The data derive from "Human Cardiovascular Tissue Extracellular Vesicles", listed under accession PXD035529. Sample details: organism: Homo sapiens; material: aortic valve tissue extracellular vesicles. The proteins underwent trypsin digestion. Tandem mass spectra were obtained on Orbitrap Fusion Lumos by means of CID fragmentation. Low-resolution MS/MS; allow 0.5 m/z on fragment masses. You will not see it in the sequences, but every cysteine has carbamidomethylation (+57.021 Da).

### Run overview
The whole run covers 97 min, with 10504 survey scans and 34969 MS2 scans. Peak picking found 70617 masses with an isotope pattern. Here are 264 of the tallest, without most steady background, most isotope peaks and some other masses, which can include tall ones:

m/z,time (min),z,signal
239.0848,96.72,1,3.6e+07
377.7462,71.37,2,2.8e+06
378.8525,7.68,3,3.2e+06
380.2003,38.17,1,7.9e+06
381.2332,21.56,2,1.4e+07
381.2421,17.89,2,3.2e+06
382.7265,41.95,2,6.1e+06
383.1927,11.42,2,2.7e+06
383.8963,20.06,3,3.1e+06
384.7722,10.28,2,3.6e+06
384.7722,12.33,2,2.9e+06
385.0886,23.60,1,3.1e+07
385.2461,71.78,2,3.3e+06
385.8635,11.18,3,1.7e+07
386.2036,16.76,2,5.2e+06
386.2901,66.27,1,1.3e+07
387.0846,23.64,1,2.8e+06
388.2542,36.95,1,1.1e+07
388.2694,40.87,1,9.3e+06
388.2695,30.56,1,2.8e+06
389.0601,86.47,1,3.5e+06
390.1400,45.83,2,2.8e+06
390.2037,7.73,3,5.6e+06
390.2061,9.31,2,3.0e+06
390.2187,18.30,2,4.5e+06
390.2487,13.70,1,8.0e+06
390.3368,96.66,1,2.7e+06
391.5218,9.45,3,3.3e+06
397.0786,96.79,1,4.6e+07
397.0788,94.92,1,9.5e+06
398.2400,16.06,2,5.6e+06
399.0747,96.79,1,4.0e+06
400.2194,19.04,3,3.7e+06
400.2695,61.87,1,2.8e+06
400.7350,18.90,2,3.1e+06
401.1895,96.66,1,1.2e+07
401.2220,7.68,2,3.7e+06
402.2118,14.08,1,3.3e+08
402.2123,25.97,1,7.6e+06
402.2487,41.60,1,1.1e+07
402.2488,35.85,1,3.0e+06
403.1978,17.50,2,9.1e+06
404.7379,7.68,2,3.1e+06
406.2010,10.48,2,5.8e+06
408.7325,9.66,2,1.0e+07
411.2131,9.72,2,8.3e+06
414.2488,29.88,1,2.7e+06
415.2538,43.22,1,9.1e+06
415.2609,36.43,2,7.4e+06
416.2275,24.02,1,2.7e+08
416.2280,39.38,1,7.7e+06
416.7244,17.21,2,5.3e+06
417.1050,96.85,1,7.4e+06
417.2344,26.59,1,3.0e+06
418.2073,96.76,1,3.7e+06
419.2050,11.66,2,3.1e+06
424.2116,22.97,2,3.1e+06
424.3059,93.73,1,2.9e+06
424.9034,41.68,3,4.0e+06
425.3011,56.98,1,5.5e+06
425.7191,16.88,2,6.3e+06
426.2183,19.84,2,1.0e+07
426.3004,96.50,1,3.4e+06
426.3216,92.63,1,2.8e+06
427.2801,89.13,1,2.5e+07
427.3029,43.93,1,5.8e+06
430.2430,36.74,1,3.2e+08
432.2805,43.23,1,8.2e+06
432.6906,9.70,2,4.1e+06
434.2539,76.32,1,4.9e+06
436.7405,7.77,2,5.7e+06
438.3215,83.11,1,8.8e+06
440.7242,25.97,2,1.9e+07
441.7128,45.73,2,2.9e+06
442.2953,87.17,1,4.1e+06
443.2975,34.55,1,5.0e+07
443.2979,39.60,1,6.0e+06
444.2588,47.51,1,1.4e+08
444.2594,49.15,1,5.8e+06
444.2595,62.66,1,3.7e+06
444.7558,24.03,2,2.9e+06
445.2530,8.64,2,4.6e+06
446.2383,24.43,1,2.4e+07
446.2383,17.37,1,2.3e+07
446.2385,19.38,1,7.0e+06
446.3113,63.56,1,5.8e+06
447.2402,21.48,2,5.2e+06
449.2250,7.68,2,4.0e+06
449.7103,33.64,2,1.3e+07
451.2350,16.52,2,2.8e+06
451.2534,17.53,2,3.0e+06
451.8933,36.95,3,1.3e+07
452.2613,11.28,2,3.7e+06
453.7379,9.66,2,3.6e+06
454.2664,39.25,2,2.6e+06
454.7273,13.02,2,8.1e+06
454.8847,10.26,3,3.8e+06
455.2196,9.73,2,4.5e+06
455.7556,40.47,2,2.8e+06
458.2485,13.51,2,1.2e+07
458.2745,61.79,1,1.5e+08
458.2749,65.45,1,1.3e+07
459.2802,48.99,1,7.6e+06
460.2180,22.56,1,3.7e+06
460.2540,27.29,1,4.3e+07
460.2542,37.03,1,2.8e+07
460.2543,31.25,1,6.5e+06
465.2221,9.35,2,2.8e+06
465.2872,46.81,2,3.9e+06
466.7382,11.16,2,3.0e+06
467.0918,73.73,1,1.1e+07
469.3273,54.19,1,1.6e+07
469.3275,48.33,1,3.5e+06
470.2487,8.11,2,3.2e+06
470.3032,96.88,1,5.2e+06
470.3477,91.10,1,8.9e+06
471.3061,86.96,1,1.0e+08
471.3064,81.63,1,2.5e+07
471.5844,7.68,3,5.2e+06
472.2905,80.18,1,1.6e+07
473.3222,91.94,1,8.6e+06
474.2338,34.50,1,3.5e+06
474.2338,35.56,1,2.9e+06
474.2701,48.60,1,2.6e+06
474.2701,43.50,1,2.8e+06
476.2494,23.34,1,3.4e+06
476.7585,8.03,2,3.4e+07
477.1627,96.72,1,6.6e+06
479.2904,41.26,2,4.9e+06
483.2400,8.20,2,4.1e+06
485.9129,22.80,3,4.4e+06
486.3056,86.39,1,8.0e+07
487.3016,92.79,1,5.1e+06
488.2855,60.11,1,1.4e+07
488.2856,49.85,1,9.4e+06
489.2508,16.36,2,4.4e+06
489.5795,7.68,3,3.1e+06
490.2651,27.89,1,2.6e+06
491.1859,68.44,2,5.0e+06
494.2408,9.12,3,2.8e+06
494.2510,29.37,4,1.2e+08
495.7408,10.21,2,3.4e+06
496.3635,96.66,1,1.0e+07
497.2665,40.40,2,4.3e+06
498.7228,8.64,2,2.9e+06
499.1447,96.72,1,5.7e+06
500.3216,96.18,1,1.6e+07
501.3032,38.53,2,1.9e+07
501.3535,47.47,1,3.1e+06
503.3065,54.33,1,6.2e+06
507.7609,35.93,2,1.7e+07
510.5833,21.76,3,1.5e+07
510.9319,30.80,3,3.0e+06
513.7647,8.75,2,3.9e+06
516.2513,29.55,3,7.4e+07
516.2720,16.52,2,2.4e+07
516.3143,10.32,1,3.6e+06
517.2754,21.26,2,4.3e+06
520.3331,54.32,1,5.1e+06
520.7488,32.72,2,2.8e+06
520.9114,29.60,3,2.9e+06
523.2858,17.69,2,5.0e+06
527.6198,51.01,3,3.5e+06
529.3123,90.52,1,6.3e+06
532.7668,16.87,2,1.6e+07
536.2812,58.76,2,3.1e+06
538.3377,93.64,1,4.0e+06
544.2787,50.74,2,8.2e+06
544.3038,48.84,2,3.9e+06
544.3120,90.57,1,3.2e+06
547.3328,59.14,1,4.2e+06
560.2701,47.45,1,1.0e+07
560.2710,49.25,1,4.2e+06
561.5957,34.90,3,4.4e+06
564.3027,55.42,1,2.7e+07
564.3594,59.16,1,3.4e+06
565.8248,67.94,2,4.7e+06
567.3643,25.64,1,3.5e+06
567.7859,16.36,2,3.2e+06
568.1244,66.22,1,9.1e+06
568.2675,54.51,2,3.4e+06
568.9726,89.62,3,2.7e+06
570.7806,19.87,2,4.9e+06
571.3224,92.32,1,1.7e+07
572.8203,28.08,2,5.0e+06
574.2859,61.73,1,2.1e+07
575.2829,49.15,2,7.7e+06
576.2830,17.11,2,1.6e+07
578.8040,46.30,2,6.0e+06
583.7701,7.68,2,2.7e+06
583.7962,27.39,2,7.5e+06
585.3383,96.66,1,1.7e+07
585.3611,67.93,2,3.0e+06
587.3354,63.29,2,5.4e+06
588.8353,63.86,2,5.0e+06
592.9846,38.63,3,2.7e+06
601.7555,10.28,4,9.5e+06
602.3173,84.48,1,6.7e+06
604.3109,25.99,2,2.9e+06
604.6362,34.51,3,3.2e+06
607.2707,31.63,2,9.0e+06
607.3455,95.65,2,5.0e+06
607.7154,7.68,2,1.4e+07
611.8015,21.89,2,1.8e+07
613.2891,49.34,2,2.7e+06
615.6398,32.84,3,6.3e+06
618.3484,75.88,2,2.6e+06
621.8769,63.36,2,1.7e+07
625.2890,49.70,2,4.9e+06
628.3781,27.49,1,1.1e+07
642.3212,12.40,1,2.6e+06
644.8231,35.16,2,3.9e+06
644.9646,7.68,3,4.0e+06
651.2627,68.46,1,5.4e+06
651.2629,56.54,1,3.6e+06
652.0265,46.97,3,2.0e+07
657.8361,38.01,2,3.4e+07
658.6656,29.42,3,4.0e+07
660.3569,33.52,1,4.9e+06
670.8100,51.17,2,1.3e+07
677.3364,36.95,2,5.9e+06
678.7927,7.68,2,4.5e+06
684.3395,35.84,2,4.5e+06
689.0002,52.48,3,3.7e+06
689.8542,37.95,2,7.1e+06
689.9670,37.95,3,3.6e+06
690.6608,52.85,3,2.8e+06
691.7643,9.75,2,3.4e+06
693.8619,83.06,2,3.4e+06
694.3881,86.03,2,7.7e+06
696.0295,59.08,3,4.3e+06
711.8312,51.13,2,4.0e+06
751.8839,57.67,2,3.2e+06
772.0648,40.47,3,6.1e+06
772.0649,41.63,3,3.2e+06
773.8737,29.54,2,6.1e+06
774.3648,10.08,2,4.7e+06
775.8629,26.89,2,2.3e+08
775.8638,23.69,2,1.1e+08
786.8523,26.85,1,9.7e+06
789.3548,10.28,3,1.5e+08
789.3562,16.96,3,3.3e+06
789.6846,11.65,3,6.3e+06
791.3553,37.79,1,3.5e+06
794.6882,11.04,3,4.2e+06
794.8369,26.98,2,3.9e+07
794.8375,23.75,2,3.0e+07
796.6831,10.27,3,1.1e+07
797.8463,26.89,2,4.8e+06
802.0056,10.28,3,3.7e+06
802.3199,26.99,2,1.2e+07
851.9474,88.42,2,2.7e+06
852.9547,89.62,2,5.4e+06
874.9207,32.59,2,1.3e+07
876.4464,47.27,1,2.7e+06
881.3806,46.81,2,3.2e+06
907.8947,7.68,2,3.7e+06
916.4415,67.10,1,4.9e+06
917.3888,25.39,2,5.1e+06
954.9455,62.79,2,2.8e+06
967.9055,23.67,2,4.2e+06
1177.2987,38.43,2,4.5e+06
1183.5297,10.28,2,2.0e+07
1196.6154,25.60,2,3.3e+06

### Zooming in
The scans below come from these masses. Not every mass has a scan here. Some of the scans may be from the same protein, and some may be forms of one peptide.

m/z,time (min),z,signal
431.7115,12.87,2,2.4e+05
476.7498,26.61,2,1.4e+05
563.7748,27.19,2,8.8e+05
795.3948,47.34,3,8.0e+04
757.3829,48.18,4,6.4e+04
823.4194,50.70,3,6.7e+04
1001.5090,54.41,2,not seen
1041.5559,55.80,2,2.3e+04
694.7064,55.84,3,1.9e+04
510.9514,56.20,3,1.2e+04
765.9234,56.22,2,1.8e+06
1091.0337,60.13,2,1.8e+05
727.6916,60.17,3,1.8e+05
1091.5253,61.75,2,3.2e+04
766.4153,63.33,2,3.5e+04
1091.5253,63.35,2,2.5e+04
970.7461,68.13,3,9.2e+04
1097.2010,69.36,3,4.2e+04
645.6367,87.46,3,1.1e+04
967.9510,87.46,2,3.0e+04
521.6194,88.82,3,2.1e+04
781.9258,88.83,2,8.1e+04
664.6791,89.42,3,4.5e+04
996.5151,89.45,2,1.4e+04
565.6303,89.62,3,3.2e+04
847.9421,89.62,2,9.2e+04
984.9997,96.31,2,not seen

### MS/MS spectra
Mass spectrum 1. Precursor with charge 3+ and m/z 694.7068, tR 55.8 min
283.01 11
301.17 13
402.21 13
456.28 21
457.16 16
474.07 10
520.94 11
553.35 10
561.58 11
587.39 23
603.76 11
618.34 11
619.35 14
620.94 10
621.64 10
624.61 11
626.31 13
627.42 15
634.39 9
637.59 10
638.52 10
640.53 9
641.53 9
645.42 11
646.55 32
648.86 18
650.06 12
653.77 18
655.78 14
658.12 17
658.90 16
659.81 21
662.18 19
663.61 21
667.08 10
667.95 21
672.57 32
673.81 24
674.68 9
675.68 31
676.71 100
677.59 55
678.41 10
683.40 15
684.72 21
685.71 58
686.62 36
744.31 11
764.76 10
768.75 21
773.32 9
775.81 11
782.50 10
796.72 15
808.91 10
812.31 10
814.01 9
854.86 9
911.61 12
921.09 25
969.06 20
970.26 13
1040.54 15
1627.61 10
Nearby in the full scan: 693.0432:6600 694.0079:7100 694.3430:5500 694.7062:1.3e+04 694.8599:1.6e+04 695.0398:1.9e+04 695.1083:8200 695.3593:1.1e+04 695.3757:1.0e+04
Peak identities: y4 (456.28) | b11 (1040.54) | b11++ (520.94) | b14++ (684.72) | b15++ (764.76) | b16++ (814.01) | b12-H2O++ (561.58) | b13-H2O++ (618.34) | b14-H2O++ (675.68) | b7 or b13++ (627.42)
Match: LIGNASANAEVVNNCVPVLK - 60% / something else - 40%
From: Collagenase ColG (colG, Q9X721, Hathewaya histolytica), if the peptide is right

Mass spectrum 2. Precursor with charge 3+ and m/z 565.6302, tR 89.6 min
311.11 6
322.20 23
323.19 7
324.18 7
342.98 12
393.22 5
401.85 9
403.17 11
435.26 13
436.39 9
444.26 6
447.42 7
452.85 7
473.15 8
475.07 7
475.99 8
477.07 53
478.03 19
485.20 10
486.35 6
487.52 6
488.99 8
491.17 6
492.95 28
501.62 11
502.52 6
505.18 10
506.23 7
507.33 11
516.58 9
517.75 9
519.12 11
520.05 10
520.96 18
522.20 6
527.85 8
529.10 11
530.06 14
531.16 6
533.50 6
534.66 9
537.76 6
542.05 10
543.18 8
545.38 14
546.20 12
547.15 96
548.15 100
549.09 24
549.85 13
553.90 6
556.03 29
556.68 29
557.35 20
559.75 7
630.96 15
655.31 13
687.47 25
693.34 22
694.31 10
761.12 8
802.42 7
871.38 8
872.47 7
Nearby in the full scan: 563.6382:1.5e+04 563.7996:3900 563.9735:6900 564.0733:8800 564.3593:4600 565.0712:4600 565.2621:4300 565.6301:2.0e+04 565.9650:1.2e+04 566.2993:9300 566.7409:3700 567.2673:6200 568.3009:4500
Peak identities: y2 (322.20) | y3 (435.26) | y5 (693.34) | y7++ (447.42) | y8++ (520.96) | b6 (655.31) | b7 (802.42) | b7++ (401.85) | b11++ (630.96) | b12++ (687.47) | b13++ (761.12) | b8-H2O (871.38) | y5 13C (694.31)
Match: TPQQSIFSLEELFR - 90%
From: Collagenase ColG (colG, Q9X721, Hathewaya histolytica)

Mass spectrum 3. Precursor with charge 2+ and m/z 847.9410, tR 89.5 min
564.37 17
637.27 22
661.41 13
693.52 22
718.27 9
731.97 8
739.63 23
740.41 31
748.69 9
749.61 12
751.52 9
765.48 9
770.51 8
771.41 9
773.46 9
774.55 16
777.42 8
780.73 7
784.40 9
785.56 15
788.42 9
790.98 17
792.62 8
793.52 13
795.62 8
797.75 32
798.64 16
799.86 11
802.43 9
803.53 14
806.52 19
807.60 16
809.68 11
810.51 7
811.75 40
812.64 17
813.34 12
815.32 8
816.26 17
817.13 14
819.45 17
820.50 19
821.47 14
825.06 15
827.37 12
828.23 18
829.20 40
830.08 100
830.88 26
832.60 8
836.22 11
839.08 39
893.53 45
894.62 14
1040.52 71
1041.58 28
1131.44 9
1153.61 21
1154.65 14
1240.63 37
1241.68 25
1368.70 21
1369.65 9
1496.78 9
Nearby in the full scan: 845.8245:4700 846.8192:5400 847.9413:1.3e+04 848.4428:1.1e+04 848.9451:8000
Peak identities: y4 (564.37) | y5 (693.52) | y6 (806.52) | y7 (893.53) | y8 (1040.52) | y9 (1153.61) | y10 (1240.63) | y11 (1368.70) | y12 (1496.78) | y13++ (797.75) | b7 (802.43) | b10 (1131.44) | b6-H2O (637.27) | b7-H2O (784.40) | y6-H2O or y13-H2O++ (788.42) | prec-H2O++ (839.08) | y7 13C (894.62) | y8 13C (1041.58) | y9 13C (1154.65) | y10 13C (1241.68) | y11 13C (1369.65)
Match: TPQQSIFSLEELFR - 99%
From: Collagenase ColG (colG, Q9X721, Hathewaya histolytica)

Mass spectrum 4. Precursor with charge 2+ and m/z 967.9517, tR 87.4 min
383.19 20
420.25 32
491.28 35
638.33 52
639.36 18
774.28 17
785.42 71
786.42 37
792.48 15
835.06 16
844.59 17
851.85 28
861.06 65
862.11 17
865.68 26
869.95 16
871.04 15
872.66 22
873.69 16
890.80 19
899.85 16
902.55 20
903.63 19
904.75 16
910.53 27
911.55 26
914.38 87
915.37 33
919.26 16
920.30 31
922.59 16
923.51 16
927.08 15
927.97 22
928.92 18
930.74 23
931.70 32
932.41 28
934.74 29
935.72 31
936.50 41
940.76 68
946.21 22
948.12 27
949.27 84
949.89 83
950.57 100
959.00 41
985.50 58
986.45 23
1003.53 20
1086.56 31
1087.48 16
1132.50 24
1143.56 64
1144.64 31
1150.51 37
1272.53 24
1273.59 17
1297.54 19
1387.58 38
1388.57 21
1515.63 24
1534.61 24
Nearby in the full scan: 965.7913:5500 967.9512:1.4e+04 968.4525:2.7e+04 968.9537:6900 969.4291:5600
Peak identities: y4 (420.25) | y5 (491.28) | y6 (638.33) | y7 (785.42) | y8 (914.38) | y9 (985.50) | y10 (1086.56) | y11 (1143.56) | y12 (1272.53) | y13 (1387.58) | y14 (1534.61) | y15++ (861.06) | b6 (792.48) | b8 (950.57) | b10 (1150.51) | b11 (1297.54) | b13 (1515.63) | y16-H2O++ (902.55) | b3-H2O (383.19) | b6-H2O (774.28) | b8-H2O (932.41) | b9-H2O (1003.53) | b10-H2O (1132.50) | prec-H2O++ (959.00) | y6 13C (639.36) | y7 13C (786.42) | y8 13C (915.37) | y9 13C (986.45) | y10 13C (1087.48) | y11 13C (1144.64) | y12 13C (1273.59) | y13 13C (1388.57)
Match: LTWFDEGTAEFFAGSTR - 99%
From: Collagenase ColG (colG, Q9X721, Hathewaya histolytica)

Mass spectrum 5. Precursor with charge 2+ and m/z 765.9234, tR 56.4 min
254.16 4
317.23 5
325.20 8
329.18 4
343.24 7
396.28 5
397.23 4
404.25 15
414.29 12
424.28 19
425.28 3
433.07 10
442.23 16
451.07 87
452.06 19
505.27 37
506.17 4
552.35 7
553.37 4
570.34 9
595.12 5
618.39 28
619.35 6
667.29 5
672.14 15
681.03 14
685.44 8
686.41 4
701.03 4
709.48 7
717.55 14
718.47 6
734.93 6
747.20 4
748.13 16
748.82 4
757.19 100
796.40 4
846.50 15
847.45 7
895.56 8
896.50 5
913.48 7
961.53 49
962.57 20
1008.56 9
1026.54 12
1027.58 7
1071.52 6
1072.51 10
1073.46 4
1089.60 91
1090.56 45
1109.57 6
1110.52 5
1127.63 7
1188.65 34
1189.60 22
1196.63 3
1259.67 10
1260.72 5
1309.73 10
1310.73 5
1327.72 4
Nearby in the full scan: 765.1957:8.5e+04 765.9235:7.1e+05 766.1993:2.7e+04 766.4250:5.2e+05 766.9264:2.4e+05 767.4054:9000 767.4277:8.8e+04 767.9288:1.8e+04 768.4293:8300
Peak identities: y3 (317.23) | y4 (404.25) | y5 (505.27) | y6 (618.39) | y7 (717.55) | y8 (846.50) | y9 (961.53) | y10 (1089.60) | y11 (1188.65) | y12 (1259.67) | y13++ (681.03) | y14++ (709.48) | b4 (343.24) | b5 (442.23) | b6 (570.34) | b7 (685.44) | b9 (913.48) | b10 (1026.54) | b11 (1127.63) | b13 (1327.72) | y10-H2O (1071.52) | y10-NH3 (1072.51) | b3-H2O (254.16) | b4-H2O (325.20) | b5-H2O (424.28) | b6-H2O (552.35) | b7-H2O (667.29) | b8-H2O (796.40) | b9-H2O (895.56) | b10-H2O (1008.56) | b11-H2O (1109.57) | b12-H2O (1196.63) | b13-H2O (1309.73) | a5 (414.29) | prec-H2O++ (757.19) | y5 13C (506.17) | y6 13C (619.35) | b7 13C (686.41) | y7 13C (718.47) | y8 13C (847.45) | y9 13C (962.57) | b10 13C (1027.58) | y10-NH3 13C (1073.46) | y10 13C (1090.56) | y11 13C (1189.60) | y12 13C (1260.72)
Match: LGTAVQDEVITSLGK - 99%
From: Collagenase ColG (colG, Q9X721, Hathewaya histolytica)

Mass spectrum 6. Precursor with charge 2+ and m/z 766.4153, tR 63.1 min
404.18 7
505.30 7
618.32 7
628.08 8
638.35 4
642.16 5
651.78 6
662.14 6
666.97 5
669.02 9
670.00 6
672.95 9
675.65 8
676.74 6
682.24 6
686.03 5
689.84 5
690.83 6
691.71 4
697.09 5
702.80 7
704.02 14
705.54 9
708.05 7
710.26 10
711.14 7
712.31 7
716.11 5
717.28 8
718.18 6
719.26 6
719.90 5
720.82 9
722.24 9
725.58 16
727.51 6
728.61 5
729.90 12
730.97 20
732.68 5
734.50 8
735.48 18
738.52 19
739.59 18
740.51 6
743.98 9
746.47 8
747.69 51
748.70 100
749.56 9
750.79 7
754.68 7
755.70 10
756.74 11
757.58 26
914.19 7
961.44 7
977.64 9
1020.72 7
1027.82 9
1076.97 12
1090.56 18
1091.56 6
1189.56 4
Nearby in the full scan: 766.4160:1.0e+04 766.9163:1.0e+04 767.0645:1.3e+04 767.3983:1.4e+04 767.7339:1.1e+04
Relative to scan 5, this peptide measures about 0.98 Da heavier. The peaks in common include that scan's y4, y5, y6 and y9.
Peak identities: y4 (404.18) | y5 (505.30) | y6 (618.32) | y9 (961.44) | y10 (1090.56) | y11 (1189.56) | y14++ (710.26) | prec-H2O++ (757.58) | y10 13C (1091.56)
Match: LGTAVQ[Deamidated]DEVITSLGK - 90%
From: Collagenase ColG (colG, Q9X721, Hathewaya histolytica)

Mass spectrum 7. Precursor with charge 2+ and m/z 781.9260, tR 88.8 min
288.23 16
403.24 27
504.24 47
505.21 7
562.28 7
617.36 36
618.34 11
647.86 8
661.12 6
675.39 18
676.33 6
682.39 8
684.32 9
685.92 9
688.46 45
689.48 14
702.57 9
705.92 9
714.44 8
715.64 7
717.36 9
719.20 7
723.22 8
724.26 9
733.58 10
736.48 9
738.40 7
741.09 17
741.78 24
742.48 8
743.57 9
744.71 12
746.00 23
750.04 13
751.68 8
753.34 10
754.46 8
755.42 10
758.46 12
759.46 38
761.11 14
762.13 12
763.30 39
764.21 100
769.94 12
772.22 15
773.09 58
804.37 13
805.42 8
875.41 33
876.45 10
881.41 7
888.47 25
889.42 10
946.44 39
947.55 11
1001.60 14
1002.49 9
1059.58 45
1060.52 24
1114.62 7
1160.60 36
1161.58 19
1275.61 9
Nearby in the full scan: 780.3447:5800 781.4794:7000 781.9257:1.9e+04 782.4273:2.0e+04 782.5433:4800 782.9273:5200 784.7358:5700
Peak identities: y2 (288.23) | y3 (403.24) | y4 (504.24) | y5 (617.36) | y6 (688.46) | y7 (759.46) | y8 (888.47) | y9 (1001.60) | y10 (1114.62) | y13++ (753.34) | b5 (562.28) | b6 (675.39) | b7 (804.37) | b8 (875.41) | b9 (946.44) | b10 (1059.58) | b11 (1160.60) | b12 (1275.61) | prec-H2O++ (773.09) | y4 13C (505.21) | y5 13C (618.34) | b6 13C (676.33) | y6 13C (689.48) | b7 13C (805.42) | b8 13C (876.45) | y8 13C (889.42) | b9 13C (947.55) | y9 13C (1002.49) | b10 13C (1060.52) | b11 13C (1161.58)
Match: GEYVLLEAALTDLR - 99%
From: Sushi domain-containing protein 2 (SUSD2, Q9UGT4)

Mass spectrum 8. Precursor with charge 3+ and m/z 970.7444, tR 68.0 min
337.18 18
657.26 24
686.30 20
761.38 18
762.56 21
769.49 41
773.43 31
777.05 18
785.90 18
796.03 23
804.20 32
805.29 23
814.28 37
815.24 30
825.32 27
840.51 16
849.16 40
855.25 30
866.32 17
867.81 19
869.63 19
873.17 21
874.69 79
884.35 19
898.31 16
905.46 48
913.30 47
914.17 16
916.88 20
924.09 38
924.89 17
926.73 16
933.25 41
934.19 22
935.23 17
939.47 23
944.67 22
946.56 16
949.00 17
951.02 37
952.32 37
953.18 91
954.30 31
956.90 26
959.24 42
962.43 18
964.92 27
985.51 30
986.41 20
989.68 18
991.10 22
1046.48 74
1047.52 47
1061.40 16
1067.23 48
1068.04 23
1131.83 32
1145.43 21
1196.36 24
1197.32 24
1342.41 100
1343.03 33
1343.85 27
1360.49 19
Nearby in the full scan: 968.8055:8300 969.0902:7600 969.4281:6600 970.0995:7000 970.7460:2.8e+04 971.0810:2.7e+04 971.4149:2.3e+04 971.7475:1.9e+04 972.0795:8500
Peak identities: y5 (686.30) | y6 (773.43) | y8 (989.68) | y9 (1046.48) | y10 (1145.43) | y16++ (913.30) | y17++ (956.90) | y18++ (985.51) | y19++ (1067.23) | y20++ (1131.83) | y21++ (1196.36) | y23++ (1342.41) | b16++ (933.25) | b6-NH3 (761.38) | b16-H2O++ (924.09) | y7 or b15-H2O++ (874.69) | prec-H2O+++ (964.92) | y9 13C (1047.52)
Match: QVYEEEYGSSLEDDVVGDTSGYYQR + a sodium ion in place of a proton (+21.982 Da) (site open) - 90%
From: Annexin A5 (ANXA5, P08758)

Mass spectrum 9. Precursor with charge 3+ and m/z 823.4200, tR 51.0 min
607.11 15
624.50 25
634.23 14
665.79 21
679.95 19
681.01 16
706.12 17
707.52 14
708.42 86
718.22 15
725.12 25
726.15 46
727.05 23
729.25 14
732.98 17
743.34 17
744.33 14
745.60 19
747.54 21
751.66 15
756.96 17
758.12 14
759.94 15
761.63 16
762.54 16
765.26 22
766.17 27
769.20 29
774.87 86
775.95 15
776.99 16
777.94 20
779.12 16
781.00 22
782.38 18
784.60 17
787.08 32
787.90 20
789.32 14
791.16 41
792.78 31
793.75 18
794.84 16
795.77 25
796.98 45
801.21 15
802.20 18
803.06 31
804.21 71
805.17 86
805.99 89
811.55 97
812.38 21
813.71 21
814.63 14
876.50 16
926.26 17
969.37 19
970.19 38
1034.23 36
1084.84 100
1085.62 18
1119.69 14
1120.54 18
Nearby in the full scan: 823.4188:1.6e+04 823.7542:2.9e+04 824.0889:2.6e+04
Peak identities: y7 (761.63) | y8 (876.50) | y10 (1119.69) | y11++ (624.50) | y13++ (745.60) | y14++ (802.20) | y16++ (926.26) | y18++ (1034.23) | y19++ (1084.84) | b8 (765.26) | b15++ (796.98)
Match: GATATESFTIEIKNEDTTTPITK - 99%
From: Collagenase ColG (colG, Q9X721, Hathewaya histolytica)

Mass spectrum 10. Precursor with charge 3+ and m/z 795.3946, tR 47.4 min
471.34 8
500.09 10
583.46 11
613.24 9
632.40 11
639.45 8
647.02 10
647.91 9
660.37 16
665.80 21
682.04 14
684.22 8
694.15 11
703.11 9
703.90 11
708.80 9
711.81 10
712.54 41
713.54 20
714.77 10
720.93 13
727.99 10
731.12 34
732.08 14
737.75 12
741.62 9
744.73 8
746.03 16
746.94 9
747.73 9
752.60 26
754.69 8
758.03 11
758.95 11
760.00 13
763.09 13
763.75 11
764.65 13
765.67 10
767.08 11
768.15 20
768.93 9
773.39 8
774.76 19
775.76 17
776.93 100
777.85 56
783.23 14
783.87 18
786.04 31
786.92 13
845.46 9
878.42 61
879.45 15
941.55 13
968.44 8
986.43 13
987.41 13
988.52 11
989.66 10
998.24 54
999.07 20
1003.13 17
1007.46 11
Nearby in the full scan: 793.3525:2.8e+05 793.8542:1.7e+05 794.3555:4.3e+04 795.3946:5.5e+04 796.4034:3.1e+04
Peak identities: y6 (632.40) | y7 (731.12) | y9++ (471.34) | y14++ (720.93) | y9 or b17++ (941.55) | y19++ or y10 (998.24) | y7 13C (732.08)
Match: EMEPNDDIKEANGPIVEGVTVK - 90%
From: Collagenase ColG (colG, Q9X721, Hathewaya histolytica)

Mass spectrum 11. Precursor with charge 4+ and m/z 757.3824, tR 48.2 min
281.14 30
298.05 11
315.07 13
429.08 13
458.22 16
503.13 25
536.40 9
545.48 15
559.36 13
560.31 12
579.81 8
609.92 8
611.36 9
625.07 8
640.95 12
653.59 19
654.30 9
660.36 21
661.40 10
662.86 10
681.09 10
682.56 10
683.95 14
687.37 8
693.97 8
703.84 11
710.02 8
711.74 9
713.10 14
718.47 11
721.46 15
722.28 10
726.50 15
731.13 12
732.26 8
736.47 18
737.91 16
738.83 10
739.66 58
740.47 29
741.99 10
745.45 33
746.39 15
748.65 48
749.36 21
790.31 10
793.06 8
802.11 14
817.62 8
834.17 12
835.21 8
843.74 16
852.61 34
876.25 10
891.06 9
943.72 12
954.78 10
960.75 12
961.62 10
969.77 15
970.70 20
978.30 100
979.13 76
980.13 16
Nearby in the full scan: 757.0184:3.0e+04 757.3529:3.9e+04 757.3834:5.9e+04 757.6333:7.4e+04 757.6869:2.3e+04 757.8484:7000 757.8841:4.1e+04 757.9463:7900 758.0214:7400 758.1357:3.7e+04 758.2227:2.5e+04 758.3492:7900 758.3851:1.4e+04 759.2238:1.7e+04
Peak identities: y4 (458.22) | y6 (660.36) | y13++ (745.45) | y14++ (802.11) | y15++ (852.61) | y17++ (969.77) | b7 (687.37) | b11++ (545.48) | b14++ (713.10) | b16++ (834.17) | b18++ (954.78) | y14-H2O++ (793.06) | y5 or b5 (559.36) | y6 13C (661.40)
Match: VTDDKGATATESFTIEIKNEDTTTPITK - 90%
From: Collagenase ColG (colG, Q9X721, Hathewaya histolytica)

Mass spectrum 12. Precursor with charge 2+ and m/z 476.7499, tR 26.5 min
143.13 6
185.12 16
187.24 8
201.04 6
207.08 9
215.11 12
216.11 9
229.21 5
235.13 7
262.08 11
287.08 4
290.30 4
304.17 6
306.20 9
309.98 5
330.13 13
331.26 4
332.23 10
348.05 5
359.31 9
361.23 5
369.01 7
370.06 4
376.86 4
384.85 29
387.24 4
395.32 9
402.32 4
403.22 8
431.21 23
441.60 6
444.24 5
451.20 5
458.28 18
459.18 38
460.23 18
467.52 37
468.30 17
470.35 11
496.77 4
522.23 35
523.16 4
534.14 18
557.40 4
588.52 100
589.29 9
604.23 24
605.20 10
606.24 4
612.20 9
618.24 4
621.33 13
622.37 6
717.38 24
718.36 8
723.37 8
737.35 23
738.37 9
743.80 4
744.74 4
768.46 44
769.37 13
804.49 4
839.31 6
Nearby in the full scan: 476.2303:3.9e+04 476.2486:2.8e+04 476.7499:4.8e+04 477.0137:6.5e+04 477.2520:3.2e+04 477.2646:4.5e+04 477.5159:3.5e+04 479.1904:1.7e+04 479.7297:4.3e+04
Peak identities: y3 (451.20) | y4 (522.23) | y5 (621.33) | y6 (768.46) | y6++ (384.85) | b2 (185.12) | b3 (332.23) | b4 (431.21) | y2-NH3 (287.08) | y5-NH3 (604.23) | prec-H2O++ (467.52) | y4 13C (523.16) | y5-NH3 13C (605.20) | y5 13C (622.37) | y6 13C (769.37)
Match: IAFVAM[Oxidation]ER - 99%
From: Collagenase ColG (colG, Q9X721, Hathewaya histolytica)

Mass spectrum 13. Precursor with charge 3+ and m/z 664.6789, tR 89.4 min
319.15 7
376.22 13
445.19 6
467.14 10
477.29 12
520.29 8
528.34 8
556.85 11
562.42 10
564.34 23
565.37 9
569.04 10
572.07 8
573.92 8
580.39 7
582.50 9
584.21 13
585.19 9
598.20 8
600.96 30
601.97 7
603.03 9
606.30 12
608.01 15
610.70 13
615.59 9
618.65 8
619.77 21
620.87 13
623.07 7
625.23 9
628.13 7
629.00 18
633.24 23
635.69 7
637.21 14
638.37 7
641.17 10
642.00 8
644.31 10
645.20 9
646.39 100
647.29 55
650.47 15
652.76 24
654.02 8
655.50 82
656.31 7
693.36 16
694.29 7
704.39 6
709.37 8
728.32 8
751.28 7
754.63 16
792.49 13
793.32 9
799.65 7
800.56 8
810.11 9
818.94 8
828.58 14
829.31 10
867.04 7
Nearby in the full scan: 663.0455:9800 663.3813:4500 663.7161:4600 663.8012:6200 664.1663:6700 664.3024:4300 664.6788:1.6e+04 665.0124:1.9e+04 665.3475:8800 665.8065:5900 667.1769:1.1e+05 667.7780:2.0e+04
Peak identities: y3 (319.15) | y4 (376.22) | y5 (477.29) | y6 (564.34) | y7 (693.36) | y8 (792.49) | y13++ (633.24) | y15++ (754.63) | y16++ (818.94) | b11++ (600.96) | b12++ (650.47) | b5-H2O (580.39) | b6-H2O (709.37) | b16-H2O++ (828.58) | y7 13C (694.29)
Match: ELLELEALSMAVESTGTAK - 99%
From: Major vault protein (MVP, Q14764)

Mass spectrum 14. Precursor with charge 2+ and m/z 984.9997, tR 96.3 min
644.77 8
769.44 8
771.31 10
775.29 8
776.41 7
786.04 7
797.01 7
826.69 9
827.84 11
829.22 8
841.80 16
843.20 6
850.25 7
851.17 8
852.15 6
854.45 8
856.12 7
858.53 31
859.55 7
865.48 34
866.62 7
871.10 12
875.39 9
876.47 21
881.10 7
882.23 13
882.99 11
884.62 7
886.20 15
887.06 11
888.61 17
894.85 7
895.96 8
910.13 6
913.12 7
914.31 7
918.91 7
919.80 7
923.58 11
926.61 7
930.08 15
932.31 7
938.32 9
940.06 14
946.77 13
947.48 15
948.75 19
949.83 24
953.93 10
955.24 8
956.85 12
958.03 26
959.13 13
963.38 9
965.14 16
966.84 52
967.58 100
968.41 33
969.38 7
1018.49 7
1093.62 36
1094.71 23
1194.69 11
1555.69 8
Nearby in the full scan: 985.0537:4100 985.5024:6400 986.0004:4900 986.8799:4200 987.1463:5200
Peak identities: y7 (769.44) | y10 (1093.62) | y11 (1194.69) | b8 (775.29) | b9 (876.47) | y8-H2O (865.48) | b9-H2O (858.53) | b9-H2O 13C (859.55) | y8-H2O 13C (866.62) | y10 13C (1094.71)
Match: STLITDGSTPINLFNTAFG - 60% / something else - 40%
From: Major vault protein (MVP, Q14764), if the peptide is right

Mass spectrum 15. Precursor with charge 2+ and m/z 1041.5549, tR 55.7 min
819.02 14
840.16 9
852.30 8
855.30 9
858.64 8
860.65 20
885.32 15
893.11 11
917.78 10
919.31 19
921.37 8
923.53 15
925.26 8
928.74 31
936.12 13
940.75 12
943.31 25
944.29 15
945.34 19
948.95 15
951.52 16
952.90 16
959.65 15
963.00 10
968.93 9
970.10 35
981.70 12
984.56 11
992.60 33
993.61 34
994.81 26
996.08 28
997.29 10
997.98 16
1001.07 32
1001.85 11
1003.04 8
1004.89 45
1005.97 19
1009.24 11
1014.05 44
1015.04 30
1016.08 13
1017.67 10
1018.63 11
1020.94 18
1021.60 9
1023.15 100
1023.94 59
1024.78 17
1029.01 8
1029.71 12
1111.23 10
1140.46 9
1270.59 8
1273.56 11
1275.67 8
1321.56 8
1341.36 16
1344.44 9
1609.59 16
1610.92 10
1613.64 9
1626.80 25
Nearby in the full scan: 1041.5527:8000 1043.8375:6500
Peak identities: y8 (943.31) | y11 (1270.59) | y15 (1613.64) | y18++ (928.74) | b16 (1626.80) | y8-H2O (925.26) | b16-NH3 (1609.59) | y8 13C (944.29)
Match: LIGNASANAEVVNNCVPVLK - 90%
From: Collagenase ColG (colG, Q9X721, Hathewaya histolytica)

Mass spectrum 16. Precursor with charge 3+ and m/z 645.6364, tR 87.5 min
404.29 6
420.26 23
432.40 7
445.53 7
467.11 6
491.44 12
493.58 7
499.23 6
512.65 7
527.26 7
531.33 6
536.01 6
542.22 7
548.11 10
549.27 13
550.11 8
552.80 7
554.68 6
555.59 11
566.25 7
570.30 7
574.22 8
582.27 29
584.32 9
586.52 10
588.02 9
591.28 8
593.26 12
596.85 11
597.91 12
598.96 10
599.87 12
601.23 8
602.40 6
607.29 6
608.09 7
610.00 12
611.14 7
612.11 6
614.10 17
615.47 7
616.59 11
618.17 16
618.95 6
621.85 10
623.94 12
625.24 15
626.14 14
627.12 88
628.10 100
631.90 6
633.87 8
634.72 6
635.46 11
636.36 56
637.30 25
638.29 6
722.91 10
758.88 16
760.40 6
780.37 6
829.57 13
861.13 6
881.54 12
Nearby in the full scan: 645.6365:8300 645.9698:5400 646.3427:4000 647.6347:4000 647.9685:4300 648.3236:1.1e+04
The same neutral mass as scan 4, in a different charge state and at about the same time. Recurring here: that scan's y4, y5 and y15++.
Peak identities: y4 (420.26) | y5 (491.44) | y12++ (636.36) | y15++ (861.13) | b12++ (722.91)
Match: LTWFDEGTAEFFAGSTR - 90%
From: Collagenase ColG (colG, Q9X721, Hathewaya histolytica)

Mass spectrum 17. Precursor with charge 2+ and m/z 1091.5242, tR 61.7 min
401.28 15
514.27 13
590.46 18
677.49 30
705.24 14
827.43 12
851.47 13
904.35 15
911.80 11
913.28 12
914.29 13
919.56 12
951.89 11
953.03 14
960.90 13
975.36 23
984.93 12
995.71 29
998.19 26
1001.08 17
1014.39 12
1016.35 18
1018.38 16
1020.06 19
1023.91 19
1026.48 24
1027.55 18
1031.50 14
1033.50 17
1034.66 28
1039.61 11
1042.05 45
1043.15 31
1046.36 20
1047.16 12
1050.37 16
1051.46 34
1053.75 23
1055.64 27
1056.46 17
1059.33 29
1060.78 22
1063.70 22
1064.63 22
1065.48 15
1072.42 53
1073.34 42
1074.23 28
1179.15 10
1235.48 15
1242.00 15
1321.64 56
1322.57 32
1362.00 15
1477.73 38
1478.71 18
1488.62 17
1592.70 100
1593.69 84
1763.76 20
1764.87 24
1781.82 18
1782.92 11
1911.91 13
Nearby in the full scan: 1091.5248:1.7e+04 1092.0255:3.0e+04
Peak identities: y3 (401.28) | y4 (514.27) | y5 (677.49) | y8 (904.35) | y12 (1321.64) | y14 (1477.73) | y15 (1592.70) | y18++ (960.90) | b5 (590.46) | b6 (705.24) | b17 (1781.82) | b10-H2O (1031.50) | b15-NH3 (1488.62) | b17-H2O (1763.76) | b17-NH3 (1764.87) | y9 or y19++ (1018.38) | y12 13C (1322.57) | y14 13C (1478.71) | y15 13C (1593.69) | b17 13C (1782.92)
Match: FNTNIN[Deamidated]GVSTDNGGLYIEPR - 80% / something else - 20%
From: Collagenase ColG (colG, Q9X721, Hathewaya histolytica), if the peptide is right

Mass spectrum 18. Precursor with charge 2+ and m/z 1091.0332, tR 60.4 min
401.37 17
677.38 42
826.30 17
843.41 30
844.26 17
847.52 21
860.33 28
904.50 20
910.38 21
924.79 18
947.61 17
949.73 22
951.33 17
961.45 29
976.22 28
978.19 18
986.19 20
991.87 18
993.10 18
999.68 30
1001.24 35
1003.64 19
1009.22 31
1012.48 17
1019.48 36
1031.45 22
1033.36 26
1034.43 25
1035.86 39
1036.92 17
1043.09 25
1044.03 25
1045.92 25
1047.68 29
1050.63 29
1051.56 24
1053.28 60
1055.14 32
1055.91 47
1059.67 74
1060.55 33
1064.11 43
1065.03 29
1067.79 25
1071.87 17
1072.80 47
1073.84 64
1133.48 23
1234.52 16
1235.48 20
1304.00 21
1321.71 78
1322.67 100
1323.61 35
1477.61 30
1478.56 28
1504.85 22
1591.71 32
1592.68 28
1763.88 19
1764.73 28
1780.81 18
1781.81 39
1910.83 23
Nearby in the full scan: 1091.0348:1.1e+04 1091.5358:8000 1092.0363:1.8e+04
Peak identities: y3 (401.37) | y5 (677.38) | y7 (847.52) | y8 (904.50) | y10 (1133.48) | y11 (1234.52) | y12 (1321.71) | y14 (1477.61) | y15 (1591.71) | b8 (860.33) | b9 (947.61) | b15 (1504.85) | b17 (1780.81) | b8-NH3 (843.41) | b10-NH3 (1031.45) | b17-NH3 (1763.88) | b8-NH3 13C (844.26) | y14 13C (1478.56) | y15 13C (1592.68)
Match: FNTNINGVSTDNGGLYIEPR - 98%
From: Collagenase ColG (colG, Q9X721, Hathewaya histolytica)

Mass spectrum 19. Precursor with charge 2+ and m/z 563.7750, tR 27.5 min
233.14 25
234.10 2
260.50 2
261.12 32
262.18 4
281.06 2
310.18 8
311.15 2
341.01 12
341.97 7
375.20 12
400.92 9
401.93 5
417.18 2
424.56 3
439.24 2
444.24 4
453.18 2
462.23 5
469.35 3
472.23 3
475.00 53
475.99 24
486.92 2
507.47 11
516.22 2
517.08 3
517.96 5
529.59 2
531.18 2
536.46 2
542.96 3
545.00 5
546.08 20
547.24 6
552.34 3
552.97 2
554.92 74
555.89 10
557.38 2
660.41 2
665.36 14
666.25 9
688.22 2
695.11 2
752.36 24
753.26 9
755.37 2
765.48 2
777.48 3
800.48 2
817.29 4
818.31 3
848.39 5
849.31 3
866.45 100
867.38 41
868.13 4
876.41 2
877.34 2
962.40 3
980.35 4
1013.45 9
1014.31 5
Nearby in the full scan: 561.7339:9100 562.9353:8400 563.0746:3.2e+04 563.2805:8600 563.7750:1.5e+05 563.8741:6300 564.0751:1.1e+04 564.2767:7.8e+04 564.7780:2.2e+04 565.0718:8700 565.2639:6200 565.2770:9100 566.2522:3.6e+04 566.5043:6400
Peak identities: y2 (310.18) | y3 (439.24) | y5 (665.36) | y6 (752.36) | y7 (866.45) | y8 (1013.45) | y8++ (507.47) | b2 (261.12) | b3 (375.20) | b4 (462.23) | b6 (688.22) | b7 (817.29) | b8 (980.35) | y7-H2O (848.39) | b4-H2O (444.24) | b8-H2O (962.40) | a2 (233.14) | prec-H2O++ (554.92) | y6 13C (753.26) | y7 13C (867.38) | y8 13C (1014.31)
Match: IFNSPEEYK - 98%
From: Collagenase ColG (colG, Q9X721, Hathewaya histolytica)

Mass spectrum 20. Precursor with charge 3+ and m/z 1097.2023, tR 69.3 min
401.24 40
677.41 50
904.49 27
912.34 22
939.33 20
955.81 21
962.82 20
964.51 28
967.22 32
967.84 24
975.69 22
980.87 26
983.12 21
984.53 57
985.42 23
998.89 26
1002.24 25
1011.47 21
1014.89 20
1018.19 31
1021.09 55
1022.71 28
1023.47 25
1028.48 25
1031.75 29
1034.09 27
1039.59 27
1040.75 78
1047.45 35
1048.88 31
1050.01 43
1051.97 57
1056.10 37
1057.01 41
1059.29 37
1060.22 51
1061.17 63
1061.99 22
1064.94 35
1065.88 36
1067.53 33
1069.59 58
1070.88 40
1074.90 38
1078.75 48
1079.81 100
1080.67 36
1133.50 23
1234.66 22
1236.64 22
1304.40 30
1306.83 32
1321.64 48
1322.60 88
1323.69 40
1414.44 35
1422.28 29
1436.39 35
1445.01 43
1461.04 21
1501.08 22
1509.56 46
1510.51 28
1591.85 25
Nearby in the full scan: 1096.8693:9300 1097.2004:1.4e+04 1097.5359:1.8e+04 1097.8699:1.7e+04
Peak identities: y3 (401.24) | y5 (677.41) | y8 (904.49) | y10 (1133.50) | y11 (1234.66) | y12 (1321.64) | y15 (1591.85) | y22++ (1236.64) | y25++ (1414.44) | y28+++ (1059.29) | b17++ (984.53) | b18++ (1028.48) | b19++ (1078.75) | b24++ (1306.83) | b26++ (1445.01) | b27++ (1509.56) | b17-H2O++ (975.69)
Match: IFNSPEEYKFNTNINGVSTDNGGLYIEPR as its M+1 isotope - 90%
From: Collagenase ColG (colG, Q9X721, Hathewaya histolytica)

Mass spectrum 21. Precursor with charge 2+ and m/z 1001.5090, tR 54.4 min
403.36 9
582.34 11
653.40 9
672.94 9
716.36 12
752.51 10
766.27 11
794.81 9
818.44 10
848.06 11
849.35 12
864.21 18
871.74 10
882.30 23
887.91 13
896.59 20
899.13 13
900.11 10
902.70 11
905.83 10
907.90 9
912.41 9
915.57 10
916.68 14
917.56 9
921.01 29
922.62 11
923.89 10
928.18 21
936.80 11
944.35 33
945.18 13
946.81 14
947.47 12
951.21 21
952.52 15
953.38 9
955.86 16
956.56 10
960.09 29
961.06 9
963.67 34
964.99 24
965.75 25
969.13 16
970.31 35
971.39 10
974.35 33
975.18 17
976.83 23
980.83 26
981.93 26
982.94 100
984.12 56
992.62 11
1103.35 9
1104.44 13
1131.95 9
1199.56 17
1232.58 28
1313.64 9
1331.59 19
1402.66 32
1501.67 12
Peak identities: y6 (716.36) | y9 (974.35) | y11 (1232.58) | y12 (1331.59) | y13 (1402.66) | y14 (1501.67) | y18++ (922.62) | b13 (1199.56) | y12-H2O (1313.64) | b7-H2O (582.34) | b8-H2O (653.40) | prec-H2O++ (992.62) | y9 13C (975.18)
Match: GTGLTAVAVQ[Deamidated]EGNSDVVEVR - 95%
From: Sushi domain-containing protein 2 (SUSD2, Q9UGT4)

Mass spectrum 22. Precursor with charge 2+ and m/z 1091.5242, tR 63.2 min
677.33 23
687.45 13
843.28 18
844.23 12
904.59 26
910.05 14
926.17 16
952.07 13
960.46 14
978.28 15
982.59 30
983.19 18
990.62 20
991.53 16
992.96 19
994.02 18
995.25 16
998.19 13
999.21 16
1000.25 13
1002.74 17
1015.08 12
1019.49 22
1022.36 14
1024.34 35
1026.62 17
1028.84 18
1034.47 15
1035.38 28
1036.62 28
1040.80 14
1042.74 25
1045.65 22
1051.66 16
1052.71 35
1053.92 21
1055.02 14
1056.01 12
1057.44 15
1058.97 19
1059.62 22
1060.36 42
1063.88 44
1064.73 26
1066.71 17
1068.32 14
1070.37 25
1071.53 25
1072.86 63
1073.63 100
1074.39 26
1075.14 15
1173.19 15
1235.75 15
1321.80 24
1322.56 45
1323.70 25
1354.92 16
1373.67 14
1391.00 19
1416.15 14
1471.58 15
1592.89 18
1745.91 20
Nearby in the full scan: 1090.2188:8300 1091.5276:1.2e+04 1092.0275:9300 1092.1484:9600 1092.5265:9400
Peak identities: y5 (677.33) | y8 (904.59) | y9 (1019.49) | y11 (1235.75) | y12 (1322.56) | y15 (1592.89) | b8-NH3 (843.28) | b8-NH3 13C (844.23) | y12 13C (1323.70)
Match: FNTNINGVSTDN[Deamidated]GGLYIEPR - 55% / something else - 45%
From: Collagenase ColG (colG, Q9X721, Hathewaya histolytica), if the peptide is right

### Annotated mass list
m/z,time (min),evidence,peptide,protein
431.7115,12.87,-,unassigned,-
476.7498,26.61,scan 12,IAFVAM[Oxidation]ER,colG
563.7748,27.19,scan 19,IFNSPEEYK,colG
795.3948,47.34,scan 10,EMEPNDDIKEANGPIVEGVTVK,colG
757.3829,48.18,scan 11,VTDDKGATATESFTIEIKNEDTTTPITK,colG
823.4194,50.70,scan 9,GATATESFTIEIKNEDTTTPITK,colG
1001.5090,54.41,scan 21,GTGLTAVAVQ[Deamidated]EGNSDVVEVR,SUSD2
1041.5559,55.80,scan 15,LIGNASANAEVVNNCVPVLK,colG
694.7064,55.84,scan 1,LIGNASANAEVVNNCVPVLK (uncertain),"colG, if the peptide is right"
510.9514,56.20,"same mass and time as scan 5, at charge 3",LGTAVQDEVITSLGK,colG
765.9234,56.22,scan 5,LGTAVQDEVITSLGK,colG
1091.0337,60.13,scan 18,FNTNINGVSTDNGGLYIEPR,colG
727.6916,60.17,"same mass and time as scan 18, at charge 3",FNTNINGVSTDNGGLYIEPR,colG
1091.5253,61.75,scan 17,FNTNIN[Deamidated]GVSTDNGGLYIEPR (uncertain),"colG, if the peptide is right"
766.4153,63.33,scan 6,LGTAVQ[Deamidated]DEVITSLGK,colG
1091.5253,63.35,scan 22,FNTNINGVSTDN[Deamidated]GGLYIEPR (uncertain),"colG, if the peptide is right"
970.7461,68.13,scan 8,QVYEEEYGSSLEDDVVGDTSGYYQR with a sodium ion in place of a proton (+21.982 Da) (unlocalised),ANXA5
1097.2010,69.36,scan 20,IFNSPEEYKFNTNINGVSTDNGGLYIEPR as its M+1 isotope,colG
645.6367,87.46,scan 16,LTWFDEGTAEFFAGSTR,colG
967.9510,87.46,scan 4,LTWFDEGTAEFFAGSTR,colG
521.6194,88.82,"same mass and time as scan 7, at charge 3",GEYVLLEAALTDLR,SUSD2
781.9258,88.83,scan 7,GEYVLLEAALTDLR,SUSD2
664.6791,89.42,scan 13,ELLELEALSMAVESTGTAK,MVP
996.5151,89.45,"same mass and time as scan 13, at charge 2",ELLELEALSMAVESTGTAK,MVP
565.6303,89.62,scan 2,TPQQSIFSLEELFR,colG
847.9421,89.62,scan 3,TPQQSIFSLEELFR,colG
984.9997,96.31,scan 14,STLITDGSTPINLFNTAFG (uncertain),"MVP, if the peptide is right"

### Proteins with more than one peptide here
- Scans 2, 3, 4, 5, 6, 9, 10, 11, 12, 15, 16, 18, 19 and 20: 11 peptides of Collagenase ColG (colG, Q9X721, Hathewaya histolytica). These scans cover residues 233-267, 375-382, 472-500, 509-522, 550-566 and 862-911 of its 1118 residues. Scans 1, 17 and 22 may belong here too.
- Scans 7 and 21: 2 peptides of Sushi domain-containing protein 2 (SUSD2, Q9UGT4). These scans cover residues 469-482 and 500-519 of its 822 residues.